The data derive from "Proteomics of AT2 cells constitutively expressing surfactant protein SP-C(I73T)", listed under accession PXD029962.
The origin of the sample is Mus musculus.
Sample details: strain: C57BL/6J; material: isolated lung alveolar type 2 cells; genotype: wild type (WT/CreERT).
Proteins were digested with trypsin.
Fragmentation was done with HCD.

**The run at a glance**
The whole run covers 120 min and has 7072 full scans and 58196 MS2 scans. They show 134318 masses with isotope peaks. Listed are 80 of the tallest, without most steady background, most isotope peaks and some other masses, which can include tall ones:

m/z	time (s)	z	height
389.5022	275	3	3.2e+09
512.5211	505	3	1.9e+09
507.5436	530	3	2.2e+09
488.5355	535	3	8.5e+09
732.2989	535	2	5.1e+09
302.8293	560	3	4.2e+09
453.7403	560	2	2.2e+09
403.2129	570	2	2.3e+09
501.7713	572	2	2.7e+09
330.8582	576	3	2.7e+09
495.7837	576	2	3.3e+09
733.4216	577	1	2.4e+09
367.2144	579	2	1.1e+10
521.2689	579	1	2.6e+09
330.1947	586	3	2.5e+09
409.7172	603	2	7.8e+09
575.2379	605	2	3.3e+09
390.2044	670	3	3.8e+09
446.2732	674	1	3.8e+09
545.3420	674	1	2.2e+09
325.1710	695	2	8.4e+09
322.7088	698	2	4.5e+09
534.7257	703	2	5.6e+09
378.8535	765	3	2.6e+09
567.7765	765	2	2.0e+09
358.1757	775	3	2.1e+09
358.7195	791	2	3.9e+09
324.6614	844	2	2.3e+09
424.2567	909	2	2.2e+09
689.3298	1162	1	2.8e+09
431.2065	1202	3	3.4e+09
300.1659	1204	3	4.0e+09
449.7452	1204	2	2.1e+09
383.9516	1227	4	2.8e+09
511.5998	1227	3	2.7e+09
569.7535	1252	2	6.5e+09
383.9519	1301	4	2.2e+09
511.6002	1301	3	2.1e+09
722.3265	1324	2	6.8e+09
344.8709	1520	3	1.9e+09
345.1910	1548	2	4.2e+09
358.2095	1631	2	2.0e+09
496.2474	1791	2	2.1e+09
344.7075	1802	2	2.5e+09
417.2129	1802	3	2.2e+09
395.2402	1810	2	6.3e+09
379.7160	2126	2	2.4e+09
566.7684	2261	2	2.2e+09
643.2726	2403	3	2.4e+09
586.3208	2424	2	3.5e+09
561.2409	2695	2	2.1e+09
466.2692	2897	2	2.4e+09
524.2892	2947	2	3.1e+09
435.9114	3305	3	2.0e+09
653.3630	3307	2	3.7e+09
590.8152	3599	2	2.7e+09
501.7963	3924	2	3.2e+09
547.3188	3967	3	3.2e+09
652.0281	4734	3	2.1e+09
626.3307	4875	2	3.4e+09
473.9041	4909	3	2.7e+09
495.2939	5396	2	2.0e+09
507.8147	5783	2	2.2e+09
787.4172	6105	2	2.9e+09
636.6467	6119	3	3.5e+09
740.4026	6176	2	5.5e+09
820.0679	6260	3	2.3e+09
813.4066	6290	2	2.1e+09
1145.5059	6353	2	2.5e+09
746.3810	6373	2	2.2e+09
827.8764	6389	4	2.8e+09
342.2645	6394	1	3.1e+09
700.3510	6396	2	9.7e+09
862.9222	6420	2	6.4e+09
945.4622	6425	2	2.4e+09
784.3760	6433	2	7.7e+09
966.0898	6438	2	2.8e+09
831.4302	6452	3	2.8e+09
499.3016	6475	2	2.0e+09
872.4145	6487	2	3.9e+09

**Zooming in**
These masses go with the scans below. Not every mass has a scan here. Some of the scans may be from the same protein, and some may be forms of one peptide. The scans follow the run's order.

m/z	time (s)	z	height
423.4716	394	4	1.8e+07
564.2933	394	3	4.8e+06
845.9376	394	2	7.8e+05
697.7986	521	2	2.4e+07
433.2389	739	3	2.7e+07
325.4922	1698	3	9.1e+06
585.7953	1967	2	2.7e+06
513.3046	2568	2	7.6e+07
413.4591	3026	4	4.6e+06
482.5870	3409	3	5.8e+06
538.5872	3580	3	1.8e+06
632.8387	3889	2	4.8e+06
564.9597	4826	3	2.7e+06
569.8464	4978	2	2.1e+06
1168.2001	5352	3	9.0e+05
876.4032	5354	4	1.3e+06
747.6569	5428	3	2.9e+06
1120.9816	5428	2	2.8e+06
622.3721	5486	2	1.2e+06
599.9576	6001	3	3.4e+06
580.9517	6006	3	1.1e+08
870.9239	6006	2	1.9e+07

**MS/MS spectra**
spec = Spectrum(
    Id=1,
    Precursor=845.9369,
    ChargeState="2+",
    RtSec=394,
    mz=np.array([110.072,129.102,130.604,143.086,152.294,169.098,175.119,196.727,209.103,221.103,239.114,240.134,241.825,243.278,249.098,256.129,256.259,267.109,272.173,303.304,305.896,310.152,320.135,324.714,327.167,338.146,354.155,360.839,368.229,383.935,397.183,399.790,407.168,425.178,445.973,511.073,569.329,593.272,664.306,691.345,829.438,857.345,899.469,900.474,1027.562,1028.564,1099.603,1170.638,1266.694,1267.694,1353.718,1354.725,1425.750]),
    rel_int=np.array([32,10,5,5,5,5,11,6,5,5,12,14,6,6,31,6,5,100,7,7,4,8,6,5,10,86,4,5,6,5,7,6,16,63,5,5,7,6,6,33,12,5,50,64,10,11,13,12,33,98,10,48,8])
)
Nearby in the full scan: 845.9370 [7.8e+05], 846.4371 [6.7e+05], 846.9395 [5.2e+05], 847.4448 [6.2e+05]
Likeliest peptide: (ac)-SHASPAAKPSNSKNPR (confident, 99%)
From: Peptidyl-prolyl cis-trans isomerase D (Ppid, Q9CR16)
Identified fragments: y1 175.119, y2 272.173, y8 899.469, y9 1027.562, y12 1266.694, y13 1353.718, b2 267.109, b3 338.146, b4 425.178, b6 593.272, b7 664.306, b2-H2O 249.098, b3-H2O 320.135, b4-H2O 407.168, a2 239.114, a3 310.152, a4 397.183, int. PA 169.098, int. HA 209.103, int. PAA 240.134, int. ASP 256.129, int. ASPA 327.167, int. PAAK 368.229, Imm-H 110.072, y9 isotope 1028.564

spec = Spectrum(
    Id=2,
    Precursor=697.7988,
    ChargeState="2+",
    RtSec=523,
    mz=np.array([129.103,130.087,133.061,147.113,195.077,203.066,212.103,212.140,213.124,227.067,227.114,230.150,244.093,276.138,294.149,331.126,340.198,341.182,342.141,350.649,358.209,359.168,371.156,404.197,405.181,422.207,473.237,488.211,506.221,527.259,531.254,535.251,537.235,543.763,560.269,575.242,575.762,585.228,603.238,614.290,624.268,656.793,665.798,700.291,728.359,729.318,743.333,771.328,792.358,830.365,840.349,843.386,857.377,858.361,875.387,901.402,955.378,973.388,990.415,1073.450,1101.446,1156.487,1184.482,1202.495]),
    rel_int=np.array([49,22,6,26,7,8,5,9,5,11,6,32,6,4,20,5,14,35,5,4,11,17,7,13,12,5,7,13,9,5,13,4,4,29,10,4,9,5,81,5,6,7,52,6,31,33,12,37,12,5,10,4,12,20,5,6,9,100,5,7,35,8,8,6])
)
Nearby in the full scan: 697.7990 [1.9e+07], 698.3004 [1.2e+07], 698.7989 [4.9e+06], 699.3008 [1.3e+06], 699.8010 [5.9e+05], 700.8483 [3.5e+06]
Likeliest peptide: (ac)-SDSRDPASDQM(ox)K (confident, 99%)
From: Catalase (Cat, P24270)
Identified fragments: y1 147.113, y2 294.149, y3 422.207, y4 537.235, y5 624.268, y7 792.358, y10++ 575.762, b4 488.211, b5 603.238, b6 700.291, b6++ 350.649, b7 771.328, b8 858.361, b9 973.388, b10 1101.446, y1-H2O 129.103, y1-NH3 130.087, y2-CH4SO 230.150, y2-H2O 276.138, y3-CH4SO 358.209, y3-H2O 404.197, y3-NH3 405.181, y4-CH4SO 473.237, y5-CH4SO 560.269, y7-CH4SO 728.359, y8-CH4SO 843.386, y10-CH4SO++ 543.763, b2-H2O 227.067, b5-H2O 585.228, b8-H2O 840.349, b9-H2O 955.378, b11-CH4SO 1184.482, a5 575.242, a7 743.333, a8 830.365, a10 1073.450, precursor-CH4SO++ 665.798, int. DS 203.066, int. DQ 244.093, int. SDQ 331.126, int. DSR 359.168, int. DPAS 371.156

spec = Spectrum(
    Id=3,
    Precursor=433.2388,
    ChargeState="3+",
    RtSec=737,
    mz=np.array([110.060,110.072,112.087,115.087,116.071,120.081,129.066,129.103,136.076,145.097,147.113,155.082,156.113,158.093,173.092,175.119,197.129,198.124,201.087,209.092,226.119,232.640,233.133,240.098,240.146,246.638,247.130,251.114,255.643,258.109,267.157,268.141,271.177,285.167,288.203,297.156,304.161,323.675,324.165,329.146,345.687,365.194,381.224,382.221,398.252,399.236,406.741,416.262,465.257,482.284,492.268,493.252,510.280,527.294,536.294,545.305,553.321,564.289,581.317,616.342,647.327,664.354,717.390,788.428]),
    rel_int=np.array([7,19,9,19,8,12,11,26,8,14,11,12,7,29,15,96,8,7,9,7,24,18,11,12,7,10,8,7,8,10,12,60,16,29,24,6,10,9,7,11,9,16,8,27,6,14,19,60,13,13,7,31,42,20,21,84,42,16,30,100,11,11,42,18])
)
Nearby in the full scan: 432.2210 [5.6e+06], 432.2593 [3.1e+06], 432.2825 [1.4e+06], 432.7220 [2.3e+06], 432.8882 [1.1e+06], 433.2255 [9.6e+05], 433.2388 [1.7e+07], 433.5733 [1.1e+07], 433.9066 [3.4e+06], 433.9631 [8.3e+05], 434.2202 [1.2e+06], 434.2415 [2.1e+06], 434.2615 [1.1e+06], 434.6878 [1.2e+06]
Likeliest peptide: QRPQATAEQIR (confident, 99%)
From: Ubiquitin-associated protein 2-like (Ubap2l, Q80X50)
Identified fragments: y1 175.119, y2 288.203, y3 416.262, y4 545.305, y5 616.342, y6 717.390, y7 788.428, b2 285.167, b3 382.221, b4 510.280, b4++ 255.643, b5 581.317, y1-NH3 158.093, y2-NH3 271.177, y3-H2O 398.252, y3-NH3 399.236, y4-H2O 527.294, b2-H2O 267.157, b2-NH3 268.141, b3-NH3 365.194, b4-H2O 492.268, b4-NH3 493.252, b4-H2O++ 246.638, b4-NH3++ 247.130, b5-NH3 564.289, b6-H2O 664.354, a4 482.284, a5 553.321, int. AT-CO 145.097, int. AT-H2O 155.082, int. AT 173.092, int. PQ-CO 198.124, int. AE 201.087, int. PQ 226.119, int. EQ-H2O 240.098, int. EQ 258.109, int. PQA 297.156, int. AEQ 329.146, Imm-R-NH3 112.087

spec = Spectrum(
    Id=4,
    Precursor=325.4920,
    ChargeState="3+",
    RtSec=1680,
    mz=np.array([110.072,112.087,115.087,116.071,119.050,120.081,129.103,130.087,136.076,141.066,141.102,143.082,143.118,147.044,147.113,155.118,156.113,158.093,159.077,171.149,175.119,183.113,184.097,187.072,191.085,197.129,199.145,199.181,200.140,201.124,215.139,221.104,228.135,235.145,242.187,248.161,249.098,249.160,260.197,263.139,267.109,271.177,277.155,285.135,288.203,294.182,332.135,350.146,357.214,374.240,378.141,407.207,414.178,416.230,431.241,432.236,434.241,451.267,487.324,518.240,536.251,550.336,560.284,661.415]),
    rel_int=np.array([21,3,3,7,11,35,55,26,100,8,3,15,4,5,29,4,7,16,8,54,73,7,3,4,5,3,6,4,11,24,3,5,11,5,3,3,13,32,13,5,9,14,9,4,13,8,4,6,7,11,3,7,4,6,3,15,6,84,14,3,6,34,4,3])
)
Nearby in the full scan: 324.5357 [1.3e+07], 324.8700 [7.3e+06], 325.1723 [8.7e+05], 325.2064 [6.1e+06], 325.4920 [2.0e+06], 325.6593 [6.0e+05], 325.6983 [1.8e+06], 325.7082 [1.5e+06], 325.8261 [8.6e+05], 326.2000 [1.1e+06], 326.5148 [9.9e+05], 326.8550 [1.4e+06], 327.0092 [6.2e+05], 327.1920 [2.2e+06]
Likeliest peptide: DLGEEHFK (doubtful, 35%); or KEDDPNTR (doubtful, 10%)
From: Albumin (ALB, P02769, Bos taurus), a common contaminant, if the peptide is right
Identified fragments (first sequence): y1 147.113, y2 294.182, y3 431.241, y4 560.284, y1-H2O 129.103, y1-NH3 130.087, y2-NH3 277.155, b6-H2O++ 332.135, a2 201.124, Imm-H 110.072, Imm-F 120.081

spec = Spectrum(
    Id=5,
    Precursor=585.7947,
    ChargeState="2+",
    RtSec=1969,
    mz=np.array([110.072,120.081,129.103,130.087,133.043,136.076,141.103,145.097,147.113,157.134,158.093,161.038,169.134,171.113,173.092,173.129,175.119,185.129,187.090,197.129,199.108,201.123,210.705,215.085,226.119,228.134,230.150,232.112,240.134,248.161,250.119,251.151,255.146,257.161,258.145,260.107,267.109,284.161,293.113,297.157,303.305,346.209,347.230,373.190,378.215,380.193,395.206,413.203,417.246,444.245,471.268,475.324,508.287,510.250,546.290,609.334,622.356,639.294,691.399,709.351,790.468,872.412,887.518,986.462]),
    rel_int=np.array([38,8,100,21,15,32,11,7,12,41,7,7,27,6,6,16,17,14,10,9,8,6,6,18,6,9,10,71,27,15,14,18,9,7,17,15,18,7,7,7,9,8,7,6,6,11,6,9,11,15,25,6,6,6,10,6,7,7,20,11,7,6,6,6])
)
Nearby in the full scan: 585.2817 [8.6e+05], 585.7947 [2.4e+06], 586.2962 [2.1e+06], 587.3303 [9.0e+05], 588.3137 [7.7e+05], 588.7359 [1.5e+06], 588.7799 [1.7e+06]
Likeliest peptide: AINYYEAAQK (confident, 99%)
From: Tetratricopeptide repeat protein 21A (Ttc21a, Q8C0S4)
Identified fragments: y1 147.113, y3 346.209, y4 417.246, y5 546.290, y6 709.351, y7 872.412, y8 986.462, b2 185.129, y1-H2O 129.103, y1-NH3 130.087, y2-H2O 257.161, y2-NH3 258.145, a2 157.134, Imm-Y 136.076

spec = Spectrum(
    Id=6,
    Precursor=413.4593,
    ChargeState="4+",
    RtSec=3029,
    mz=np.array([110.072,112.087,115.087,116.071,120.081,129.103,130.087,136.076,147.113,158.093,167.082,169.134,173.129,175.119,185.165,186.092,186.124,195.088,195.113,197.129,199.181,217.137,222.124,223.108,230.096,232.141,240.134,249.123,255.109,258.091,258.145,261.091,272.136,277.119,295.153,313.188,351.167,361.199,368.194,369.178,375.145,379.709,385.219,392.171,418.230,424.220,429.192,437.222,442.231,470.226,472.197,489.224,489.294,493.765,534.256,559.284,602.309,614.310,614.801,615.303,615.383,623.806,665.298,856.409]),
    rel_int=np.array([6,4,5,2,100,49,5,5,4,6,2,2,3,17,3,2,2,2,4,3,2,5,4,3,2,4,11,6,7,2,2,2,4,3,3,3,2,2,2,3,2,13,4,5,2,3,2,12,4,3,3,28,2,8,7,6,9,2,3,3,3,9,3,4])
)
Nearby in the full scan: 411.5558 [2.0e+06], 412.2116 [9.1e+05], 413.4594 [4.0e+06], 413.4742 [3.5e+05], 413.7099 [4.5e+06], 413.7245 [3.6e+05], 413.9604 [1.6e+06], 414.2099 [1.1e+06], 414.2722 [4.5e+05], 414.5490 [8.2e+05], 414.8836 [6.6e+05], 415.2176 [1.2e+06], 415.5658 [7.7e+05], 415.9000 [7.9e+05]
Likeliest peptide: FEKEMIDRIPC(cam)GR (confident, 99%)
From: 2,4-dienoyl-CoA reductase [(3E)-enoyl-CoA-producing], mitochondrial (Decr1, Q9CQ62)
Identified fragments: y1 175.119, y2 232.141, y3 392.171, y4 489.224, y5 602.309, y6++ 379.709, y7++ 437.222, y8++ 493.765, y9++ 559.284, y10++ 623.806, b2 277.119, b4 534.256, b5 665.298, y1-NH3 158.093, y3-NH3 375.145, y4-NH3 472.197, y7-NH3 856.409, y10-H2O++ 614.801, a2 249.123, int. PC(cam)-CO 230.096, int. EK-H2O 240.134, int. PC(cam) 258.091, int. EK 258.145, int. EM 261.091, int. DR 272.136, int. IDR 385.219, Imm-R-NH3 112.087, Imm-F 120.081, y10-H2O++ isotope 615.303

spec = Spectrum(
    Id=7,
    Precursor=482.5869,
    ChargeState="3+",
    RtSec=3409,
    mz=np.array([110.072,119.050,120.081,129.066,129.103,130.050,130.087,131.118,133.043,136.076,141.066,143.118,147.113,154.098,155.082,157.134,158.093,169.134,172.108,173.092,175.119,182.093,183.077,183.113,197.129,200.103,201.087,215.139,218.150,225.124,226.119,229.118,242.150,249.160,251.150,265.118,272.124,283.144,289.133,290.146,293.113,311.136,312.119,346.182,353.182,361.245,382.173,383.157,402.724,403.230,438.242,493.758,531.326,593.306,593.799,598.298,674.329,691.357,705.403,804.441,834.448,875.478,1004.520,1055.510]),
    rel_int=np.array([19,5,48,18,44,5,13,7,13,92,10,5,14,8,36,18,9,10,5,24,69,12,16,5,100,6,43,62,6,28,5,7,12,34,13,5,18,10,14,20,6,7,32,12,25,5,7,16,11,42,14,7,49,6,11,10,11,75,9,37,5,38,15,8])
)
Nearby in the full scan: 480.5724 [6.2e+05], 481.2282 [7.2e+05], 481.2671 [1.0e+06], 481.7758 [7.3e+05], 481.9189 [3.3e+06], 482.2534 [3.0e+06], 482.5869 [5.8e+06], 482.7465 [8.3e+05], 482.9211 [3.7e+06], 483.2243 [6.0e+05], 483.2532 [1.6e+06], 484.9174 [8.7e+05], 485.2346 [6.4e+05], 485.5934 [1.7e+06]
Likeliest peptide: ELQAEALC(cam)KLDR (confident, 99%)
From: BAG family molecular chaperone regulator 1 (Bag1, Q60739)
Identified fragments: y1 175.119, y2 290.146, y3 403.230, y4 531.326, y5 691.357, y5++ 346.182, y6 804.441, y6++ 402.724, y7 875.478, y7++ 438.242, y8 1004.520, y1-NH3 158.093, y5-NH3 674.329, y8-H2O++ 493.758, y10-H2O++ 593.306, y10-NH3++ 593.799, b2-H2O 225.124, b3-H2O 353.182, a2 215.139, int. QA-CO 172.108, int. AE-CO 173.092, int. AE-H2O 183.077, int. QA 200.103, int. AE 201.087, int. LD 229.118, int. LQ 242.150, int. AEA 272.124, int. C(cam)K 289.133, Imm-C(cam) 133.043

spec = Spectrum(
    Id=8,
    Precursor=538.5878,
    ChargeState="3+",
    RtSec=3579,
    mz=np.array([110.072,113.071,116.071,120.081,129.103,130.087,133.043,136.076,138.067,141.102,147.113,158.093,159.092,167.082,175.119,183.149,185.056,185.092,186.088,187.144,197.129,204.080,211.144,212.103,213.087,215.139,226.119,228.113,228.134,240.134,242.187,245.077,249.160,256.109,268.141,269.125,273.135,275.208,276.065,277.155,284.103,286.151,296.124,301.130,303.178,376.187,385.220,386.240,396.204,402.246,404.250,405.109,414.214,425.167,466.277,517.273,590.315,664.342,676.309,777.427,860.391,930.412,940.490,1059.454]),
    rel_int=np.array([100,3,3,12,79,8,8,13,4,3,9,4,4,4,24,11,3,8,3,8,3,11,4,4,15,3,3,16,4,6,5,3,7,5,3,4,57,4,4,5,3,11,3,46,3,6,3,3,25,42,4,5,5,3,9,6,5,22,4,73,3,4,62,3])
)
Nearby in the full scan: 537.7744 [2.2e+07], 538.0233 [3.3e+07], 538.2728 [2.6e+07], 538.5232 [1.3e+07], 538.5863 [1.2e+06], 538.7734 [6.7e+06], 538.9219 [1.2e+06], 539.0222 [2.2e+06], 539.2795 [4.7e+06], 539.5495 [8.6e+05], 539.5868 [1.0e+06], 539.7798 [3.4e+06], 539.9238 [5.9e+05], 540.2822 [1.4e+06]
Likeliest peptide: C(cam)APLLEMEQTHER (fairly confident, 90%)
From: Tetratricopeptide repeat protein 21A (Ttc21a, Q8C0S4)
Identified fragments: y1 175.119, y7 930.412, y8 1059.454, y1-NH3 158.093, y2-H2O 286.151, a1 133.043, a2 204.080, a3 301.130, Imm-H 110.072
Likely interfering peptide: HYLFDVQR, 2+, precursor 539.28. Ions: y2 303.178, y3 402.246, b3 414.214, y4 517.273, y5 664.342, b5 676.309, y6 777.427, y7 940.490

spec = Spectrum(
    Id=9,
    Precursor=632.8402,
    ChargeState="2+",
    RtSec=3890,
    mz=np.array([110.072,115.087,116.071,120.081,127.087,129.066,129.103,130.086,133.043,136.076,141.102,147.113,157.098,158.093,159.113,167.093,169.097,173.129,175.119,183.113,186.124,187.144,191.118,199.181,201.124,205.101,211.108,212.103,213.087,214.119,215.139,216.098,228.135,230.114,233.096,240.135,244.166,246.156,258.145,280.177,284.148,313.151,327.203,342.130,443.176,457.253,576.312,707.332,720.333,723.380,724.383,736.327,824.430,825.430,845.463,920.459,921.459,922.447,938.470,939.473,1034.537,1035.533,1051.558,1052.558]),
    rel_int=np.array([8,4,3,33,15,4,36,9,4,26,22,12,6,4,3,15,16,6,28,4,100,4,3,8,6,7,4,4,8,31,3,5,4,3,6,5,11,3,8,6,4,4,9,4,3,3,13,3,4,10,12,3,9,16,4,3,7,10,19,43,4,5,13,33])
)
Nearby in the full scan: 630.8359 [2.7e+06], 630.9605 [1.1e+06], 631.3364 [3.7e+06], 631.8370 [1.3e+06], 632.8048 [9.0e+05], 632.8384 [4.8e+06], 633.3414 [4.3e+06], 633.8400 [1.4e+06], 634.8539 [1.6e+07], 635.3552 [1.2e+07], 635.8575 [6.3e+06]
Likeliest peptide: NVINTFTQTAR (confident, 99%)
From: NADPH:adrenodoxin oxidoreductase, mitochondrial (Fdxr, Q61578)
Identified fragments: y1 175.119, y2 246.156, y5 576.312, y6 723.380, y7 824.430, y8 938.470, y9 1051.558, b2 214.119, b3 327.203, y1-NH3 158.093, y4-H2O 457.253, y8-H2O 920.459, y9-NH3 1034.537, a2 186.124, int. TQ-H2O 212.103, int. NT 216.098, int. IN 228.135, int. TQ 230.114, Imm-F 120.081, y9-NH3 isotope 1035.533

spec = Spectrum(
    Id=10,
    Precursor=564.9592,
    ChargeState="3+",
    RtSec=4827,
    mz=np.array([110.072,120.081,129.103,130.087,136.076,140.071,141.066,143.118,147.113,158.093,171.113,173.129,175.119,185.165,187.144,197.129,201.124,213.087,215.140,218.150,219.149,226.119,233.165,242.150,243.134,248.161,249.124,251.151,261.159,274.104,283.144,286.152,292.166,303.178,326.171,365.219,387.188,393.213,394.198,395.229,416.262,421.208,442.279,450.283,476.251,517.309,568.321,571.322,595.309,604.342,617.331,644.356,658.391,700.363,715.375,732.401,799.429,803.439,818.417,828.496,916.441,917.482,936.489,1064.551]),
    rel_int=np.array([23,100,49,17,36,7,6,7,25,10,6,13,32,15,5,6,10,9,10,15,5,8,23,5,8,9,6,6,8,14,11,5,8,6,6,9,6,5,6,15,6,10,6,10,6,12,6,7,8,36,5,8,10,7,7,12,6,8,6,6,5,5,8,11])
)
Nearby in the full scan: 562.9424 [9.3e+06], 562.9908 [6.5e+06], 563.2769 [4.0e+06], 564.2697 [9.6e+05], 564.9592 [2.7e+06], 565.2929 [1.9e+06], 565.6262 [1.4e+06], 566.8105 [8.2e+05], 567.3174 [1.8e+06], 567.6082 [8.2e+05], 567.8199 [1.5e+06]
Likeliest peptide: FLSGELENAQSTLQR (confident, 99%)
From: Tetratricopeptide repeat protein 21A (Ttc21a, Q8C0S4)
Identified fragments: y1 175.119, y2 303.178, y3 416.262, y4 517.309, y5 604.342, y6 732.401, y7 803.439, y8 917.482, b2 261.159, y1-NH3 158.093, y2-NH3 286.152, y6-NH3 715.375, a2 233.165, int. SGE 274.104, int. LSGE 387.188, Imm-F 120.081

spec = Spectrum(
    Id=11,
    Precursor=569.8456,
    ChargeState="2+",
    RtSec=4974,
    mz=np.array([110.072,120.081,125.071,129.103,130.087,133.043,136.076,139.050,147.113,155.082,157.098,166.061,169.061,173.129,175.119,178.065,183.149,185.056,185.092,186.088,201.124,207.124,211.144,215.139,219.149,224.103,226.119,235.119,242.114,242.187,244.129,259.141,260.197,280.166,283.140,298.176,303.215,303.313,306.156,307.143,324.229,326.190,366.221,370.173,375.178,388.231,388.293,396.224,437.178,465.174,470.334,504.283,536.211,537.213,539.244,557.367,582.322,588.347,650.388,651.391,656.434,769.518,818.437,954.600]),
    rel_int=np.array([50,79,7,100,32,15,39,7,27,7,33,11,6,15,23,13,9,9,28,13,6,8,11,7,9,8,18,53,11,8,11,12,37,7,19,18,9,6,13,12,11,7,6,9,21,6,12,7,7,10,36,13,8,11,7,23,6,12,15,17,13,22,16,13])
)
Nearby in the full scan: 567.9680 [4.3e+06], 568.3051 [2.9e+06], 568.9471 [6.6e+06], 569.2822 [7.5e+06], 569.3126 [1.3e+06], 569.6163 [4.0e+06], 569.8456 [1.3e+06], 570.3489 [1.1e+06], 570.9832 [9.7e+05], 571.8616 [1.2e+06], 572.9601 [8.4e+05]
Likeliest peptide: SPGQLVSPLLK (confident, 99%)
From: Tetratricopeptide repeat protein 21A (Ttc21a, Q8C0S4)
Identified fragments: y1 147.113, y2 260.197, y4 470.334, y5 557.367, y6 656.434, y7 769.518, y9 954.600, b2 185.092, b3 242.114, b4 370.173, b6 582.322, y1-H2O 129.103, y1-NH3 130.087, y2-H2O 242.187, b3-H2O 224.103, a2 157.098, int. SPL-H2O 280.166, int. PGQ 283.140, int. SPL 298.176, int. PLL 324.229, int. PGQL 396.224

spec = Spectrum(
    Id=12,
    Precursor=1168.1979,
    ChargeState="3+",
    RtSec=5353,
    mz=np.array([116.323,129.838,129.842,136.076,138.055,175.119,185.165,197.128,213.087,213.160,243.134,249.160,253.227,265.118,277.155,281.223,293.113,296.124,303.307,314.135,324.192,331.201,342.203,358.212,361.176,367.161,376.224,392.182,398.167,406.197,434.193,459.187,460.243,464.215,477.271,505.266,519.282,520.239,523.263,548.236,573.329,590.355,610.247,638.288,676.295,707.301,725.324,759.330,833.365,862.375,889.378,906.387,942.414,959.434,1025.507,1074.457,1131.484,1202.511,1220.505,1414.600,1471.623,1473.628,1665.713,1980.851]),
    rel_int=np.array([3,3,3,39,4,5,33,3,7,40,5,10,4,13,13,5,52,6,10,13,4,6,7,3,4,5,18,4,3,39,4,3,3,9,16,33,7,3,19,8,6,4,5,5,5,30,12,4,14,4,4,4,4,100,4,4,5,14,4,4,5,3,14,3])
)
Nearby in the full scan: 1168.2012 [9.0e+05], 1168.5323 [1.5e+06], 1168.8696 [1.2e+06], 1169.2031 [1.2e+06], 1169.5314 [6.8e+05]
Likeliest peptide: VLYEIPDTYAQTEGGAEPPGPDAGDPHSDFNSR (fairly confident, 90%)
From: Proline-rich protein 15-like protein (Prr15l, Q8JZM2)
Identified fragments: y1 175.119, y4 523.263, y5 638.288, y6 725.324, y7 862.375, y8 959.434, y9 1074.457, y10 1131.484, y11 1202.511, y13 1414.600, y14 1471.623, y16 1665.713, y16++ 833.365, b2 213.160, b3 376.224, b4 505.266, y8-NH3 942.414, y17-NH3++ 889.378, b3-H2O 358.212, a2 185.165, a4 477.271, int. PD 213.087, int. EI 243.134, int. LY-CO 249.160, int. TY 265.118, int. LY 277.155, int. YE 293.113, int. PDT-H2O 296.124, int. PDT 314.135, int. PGPD 367.161, int. LYE 406.197, int. TYAQ 464.215, int. LYEI 519.282, int. PDTYA 548.236, int. PDTYAQ 676.295, Imm-Y 136.076

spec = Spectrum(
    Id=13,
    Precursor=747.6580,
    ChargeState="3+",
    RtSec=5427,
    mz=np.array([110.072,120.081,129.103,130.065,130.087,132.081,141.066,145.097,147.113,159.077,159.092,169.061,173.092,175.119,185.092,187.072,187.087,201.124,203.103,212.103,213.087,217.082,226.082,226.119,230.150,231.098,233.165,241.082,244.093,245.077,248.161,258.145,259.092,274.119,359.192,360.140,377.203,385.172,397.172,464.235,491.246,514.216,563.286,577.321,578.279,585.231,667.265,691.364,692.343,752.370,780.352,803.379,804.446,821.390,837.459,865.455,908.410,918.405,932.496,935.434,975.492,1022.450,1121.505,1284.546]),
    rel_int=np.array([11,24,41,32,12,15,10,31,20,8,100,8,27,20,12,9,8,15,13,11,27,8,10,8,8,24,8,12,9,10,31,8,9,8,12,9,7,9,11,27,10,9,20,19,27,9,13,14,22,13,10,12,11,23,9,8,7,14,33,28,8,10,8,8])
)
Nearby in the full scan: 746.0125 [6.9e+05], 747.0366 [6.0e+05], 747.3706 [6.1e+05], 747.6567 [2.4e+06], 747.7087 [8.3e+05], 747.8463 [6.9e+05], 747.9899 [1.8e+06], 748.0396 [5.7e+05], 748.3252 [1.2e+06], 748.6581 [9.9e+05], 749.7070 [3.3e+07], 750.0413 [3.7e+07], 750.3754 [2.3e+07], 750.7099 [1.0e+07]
Likeliest peptide: TATEEWGTEDWNEDLSETK (confident, 99%)
From: Ubiquitin-associated protein 2-like (Ubap2l, Q80X50)
Identified fragments: y1 147.113, y2 248.161, y3 377.203, y4 464.235, y5 577.321, y6 692.343, y7 821.390, y8 935.434, y9 1121.505, b2 173.092, y1-H2O 129.103, y1-NH3 130.087, y2-H2O 230.150, y3-H2O 359.192, y7-H2O 803.379, y8-NH3 918.405, b4-H2O 385.172, b5-H2O 514.216, a2 145.097, int. GT-H2O 141.066, int. GT 159.077, int. LS 201.124, int. TE-CO 203.103, int. TE-H2O 213.087, int. SE 217.082, int. NE-H2O 226.082, int. TE 231.098, int. EE-H2O 241.082, int. NE 244.093, int. ED 245.077, int. EE 259.092, int. TEE 360.140, Imm-W 159.092

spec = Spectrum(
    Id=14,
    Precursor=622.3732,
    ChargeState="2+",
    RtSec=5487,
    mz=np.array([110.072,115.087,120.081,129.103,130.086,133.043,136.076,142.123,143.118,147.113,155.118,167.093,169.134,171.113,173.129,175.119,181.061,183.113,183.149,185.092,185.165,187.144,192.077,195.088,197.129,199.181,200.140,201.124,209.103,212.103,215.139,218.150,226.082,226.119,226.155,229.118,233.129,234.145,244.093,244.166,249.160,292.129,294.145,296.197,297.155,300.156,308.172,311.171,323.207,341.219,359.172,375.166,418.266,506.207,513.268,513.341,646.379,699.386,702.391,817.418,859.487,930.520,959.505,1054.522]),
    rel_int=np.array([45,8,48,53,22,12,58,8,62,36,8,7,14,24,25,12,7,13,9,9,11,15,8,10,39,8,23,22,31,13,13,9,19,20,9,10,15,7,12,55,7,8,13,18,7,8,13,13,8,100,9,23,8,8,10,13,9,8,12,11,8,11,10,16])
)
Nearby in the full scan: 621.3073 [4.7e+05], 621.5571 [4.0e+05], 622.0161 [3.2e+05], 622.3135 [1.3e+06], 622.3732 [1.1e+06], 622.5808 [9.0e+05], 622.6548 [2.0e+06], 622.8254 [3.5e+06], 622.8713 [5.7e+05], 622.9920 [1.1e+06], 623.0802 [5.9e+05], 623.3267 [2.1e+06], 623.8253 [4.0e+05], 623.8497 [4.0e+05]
Likeliest peptide: ITVANVDLALSK (fairly confident, 90%)
From: Tetratricopeptide repeat protein 21A (Ttc21a, Q8C0S4)
Identified fragments: y1 147.113, y2 234.145, y4 418.266, y6 646.379, y8 859.487, y9 930.520, b2 215.139, y1-H2O 129.103, y1-NH3 130.086, y5-H2O 513.341, b2-H2O 197.129, b3-H2O 296.197, a2 187.144

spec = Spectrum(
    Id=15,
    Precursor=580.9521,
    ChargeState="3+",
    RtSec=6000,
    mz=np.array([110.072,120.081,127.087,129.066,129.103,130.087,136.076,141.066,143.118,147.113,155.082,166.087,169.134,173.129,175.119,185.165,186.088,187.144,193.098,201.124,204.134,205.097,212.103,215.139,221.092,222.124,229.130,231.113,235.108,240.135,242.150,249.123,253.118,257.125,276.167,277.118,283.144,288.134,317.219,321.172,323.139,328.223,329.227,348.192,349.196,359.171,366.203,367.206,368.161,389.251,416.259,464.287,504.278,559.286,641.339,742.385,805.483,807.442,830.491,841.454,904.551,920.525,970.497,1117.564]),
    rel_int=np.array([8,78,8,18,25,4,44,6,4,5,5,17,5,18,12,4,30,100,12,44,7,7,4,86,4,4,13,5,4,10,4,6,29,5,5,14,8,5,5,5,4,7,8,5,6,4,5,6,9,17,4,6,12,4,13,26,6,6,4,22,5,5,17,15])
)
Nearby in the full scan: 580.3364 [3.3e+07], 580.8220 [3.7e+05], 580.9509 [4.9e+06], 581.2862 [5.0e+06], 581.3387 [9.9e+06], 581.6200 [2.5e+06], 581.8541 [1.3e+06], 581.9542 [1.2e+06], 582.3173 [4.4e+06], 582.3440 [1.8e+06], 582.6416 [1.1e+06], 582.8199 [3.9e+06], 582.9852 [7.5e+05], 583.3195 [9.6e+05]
Likeliest peptide: GAGAFGYFEVTHDITR (confident, 99%)
From: Catalase (Cat, P24270)
Identified fragments: y1 175.119, y2 276.167, y3 389.251, y4 504.278, y5 641.339, y5++ 321.172, y6 742.385, y7 841.454, y8 970.497, y9 1117.564, y9++ 559.286, b2 129.066, b3 186.088, b4 257.125, a4 229.130, int. FGY 368.161, Imm-H 110.072, Imm-F 120.081, Imm-Y 136.076

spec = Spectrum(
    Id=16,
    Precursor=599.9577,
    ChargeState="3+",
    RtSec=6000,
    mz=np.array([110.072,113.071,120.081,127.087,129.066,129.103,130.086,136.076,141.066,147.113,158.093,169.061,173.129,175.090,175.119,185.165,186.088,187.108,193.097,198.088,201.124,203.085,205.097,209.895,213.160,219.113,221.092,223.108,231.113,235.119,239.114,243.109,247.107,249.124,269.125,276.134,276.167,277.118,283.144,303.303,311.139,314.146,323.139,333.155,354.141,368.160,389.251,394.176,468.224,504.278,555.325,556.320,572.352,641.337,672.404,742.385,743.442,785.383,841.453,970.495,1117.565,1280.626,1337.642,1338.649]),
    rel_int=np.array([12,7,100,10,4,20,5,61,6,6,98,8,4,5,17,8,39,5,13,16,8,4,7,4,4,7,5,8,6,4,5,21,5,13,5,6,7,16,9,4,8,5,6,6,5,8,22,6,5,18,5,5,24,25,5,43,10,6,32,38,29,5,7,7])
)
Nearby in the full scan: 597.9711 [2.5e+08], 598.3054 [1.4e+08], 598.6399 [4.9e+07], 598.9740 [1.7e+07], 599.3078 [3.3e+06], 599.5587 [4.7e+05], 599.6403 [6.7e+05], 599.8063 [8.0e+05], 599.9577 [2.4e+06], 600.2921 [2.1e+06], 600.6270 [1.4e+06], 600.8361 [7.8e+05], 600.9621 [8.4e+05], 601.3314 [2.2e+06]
Against scan 15, the neutral mass is about 57.02 Da heavier. Recurring here: scan 15's y2, y3, y4, y5, y6, y7, y8 and y9. Shifted by that mass: that scan's b2 to 186.088, b3 to 243.109, b4 to 314.146.
Likeliest peptide: (cam)-GAGAFGYFEVTHDITR (leaning, 70%)
From: Catalase (Cat, P24270), if the peptide is right
Identified fragments: y1 175.119, y2 276.167, y3 389.251, y4 504.278, y5 641.337, y6 742.385, y7 841.453, y8 970.495, y9 1117.565, y10 1280.626, y11 1337.642, b2 186.088, b3 243.109, b4 314.146, a2 158.093, int. AG 129.066, int. VT-CO 173.129, int. GY-CO 193.097, int. VT 201.124, int. FG 205.097, int. AF 219.113, int. GY 221.092, int. TH 239.114, int. FE-CO 249.124, int. GAF 276.134, int. FE 277.118, int. YF-CO 283.144, int. YF 311.139, int. GAFG 333.155, int. THD 354.141, int. FGY 368.160, Imm-H 110.072, Imm-F 120.081, Imm-Y 136.076, y11 isotope 1338.649

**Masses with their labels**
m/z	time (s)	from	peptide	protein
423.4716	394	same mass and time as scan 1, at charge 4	(ac)-SHASPAAKPSNSKNPR	Ppid
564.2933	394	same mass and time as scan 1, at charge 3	(ac)-SHASPAAKPSNSKNPR	Ppid
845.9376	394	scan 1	(ac)-SHASPAAKPSNSKNPR	Ppid
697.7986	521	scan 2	(ac)-SDSRDPASDQM(ox)K	Cat
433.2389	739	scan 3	QRPQATAEQIR	Ubap2l
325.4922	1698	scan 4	DLGEEHFK (only a guess)	ALB of Bos taurus, a contaminant, if the peptide is right
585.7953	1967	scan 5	AINYYEAAQK	Ttc21a
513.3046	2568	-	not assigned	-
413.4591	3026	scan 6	FEKEMIDRIPC(cam)GR	Decr1
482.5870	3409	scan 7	ELQAEALC(cam)KLDR	Bag1
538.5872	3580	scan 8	C(cam)APLLEMEQTHER	Ttc21a
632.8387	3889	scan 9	NVINTFTQTAR	Fdxr
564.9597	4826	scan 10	FLSGELENAQSTLQR	Ttc21a
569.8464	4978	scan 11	SPGQLVSPLLK	Ttc21a
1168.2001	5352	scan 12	VLYEIPDTYAQTEGGAEPPGPDAGDPHSDFNSR	Prr15l
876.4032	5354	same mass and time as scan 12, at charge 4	VLYEIPDTYAQTEGGAEPPGPDAGDPHSDFNSR	Prr15l
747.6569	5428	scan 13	TATEEWGTEDWNEDLSETK	Ubap2l
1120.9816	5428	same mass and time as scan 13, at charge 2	TATEEWGTEDWNEDLSETK	Ubap2l
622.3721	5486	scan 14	ITVANVDLALSK	Ttc21a
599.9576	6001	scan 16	(cam)-GAGAFGYFEVTHDITR (uncertain)	Cat, if the peptide is right
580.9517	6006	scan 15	GAGAFGYFEVTHDITR	Cat
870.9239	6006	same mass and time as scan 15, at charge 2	GAGAFGYFEVTHDITR	Cat

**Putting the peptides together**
- Scans 2 and 15: 2 peptides of Catalase (Cat, P24270). These scans cover residues 2-13 and 78-93 of its 527 residues. Scan 16 may belong here too.
- Scans 3 and 13: 2 peptides of Ubiquitin-associated protein 2-like (Ubap2l, Q80X50). These scans cover residues 27-37 and 259-277 of its 1107 residues.
- Scans 5, 8, 10, 11 and 14: 5 peptides of Tetratricopeptide repeat protein 21A (Ttc21a, Q8C0S4). These scans cover residues 467-477, 505-519, 655-666, 774-783 and 940-952 of its 1314 residues.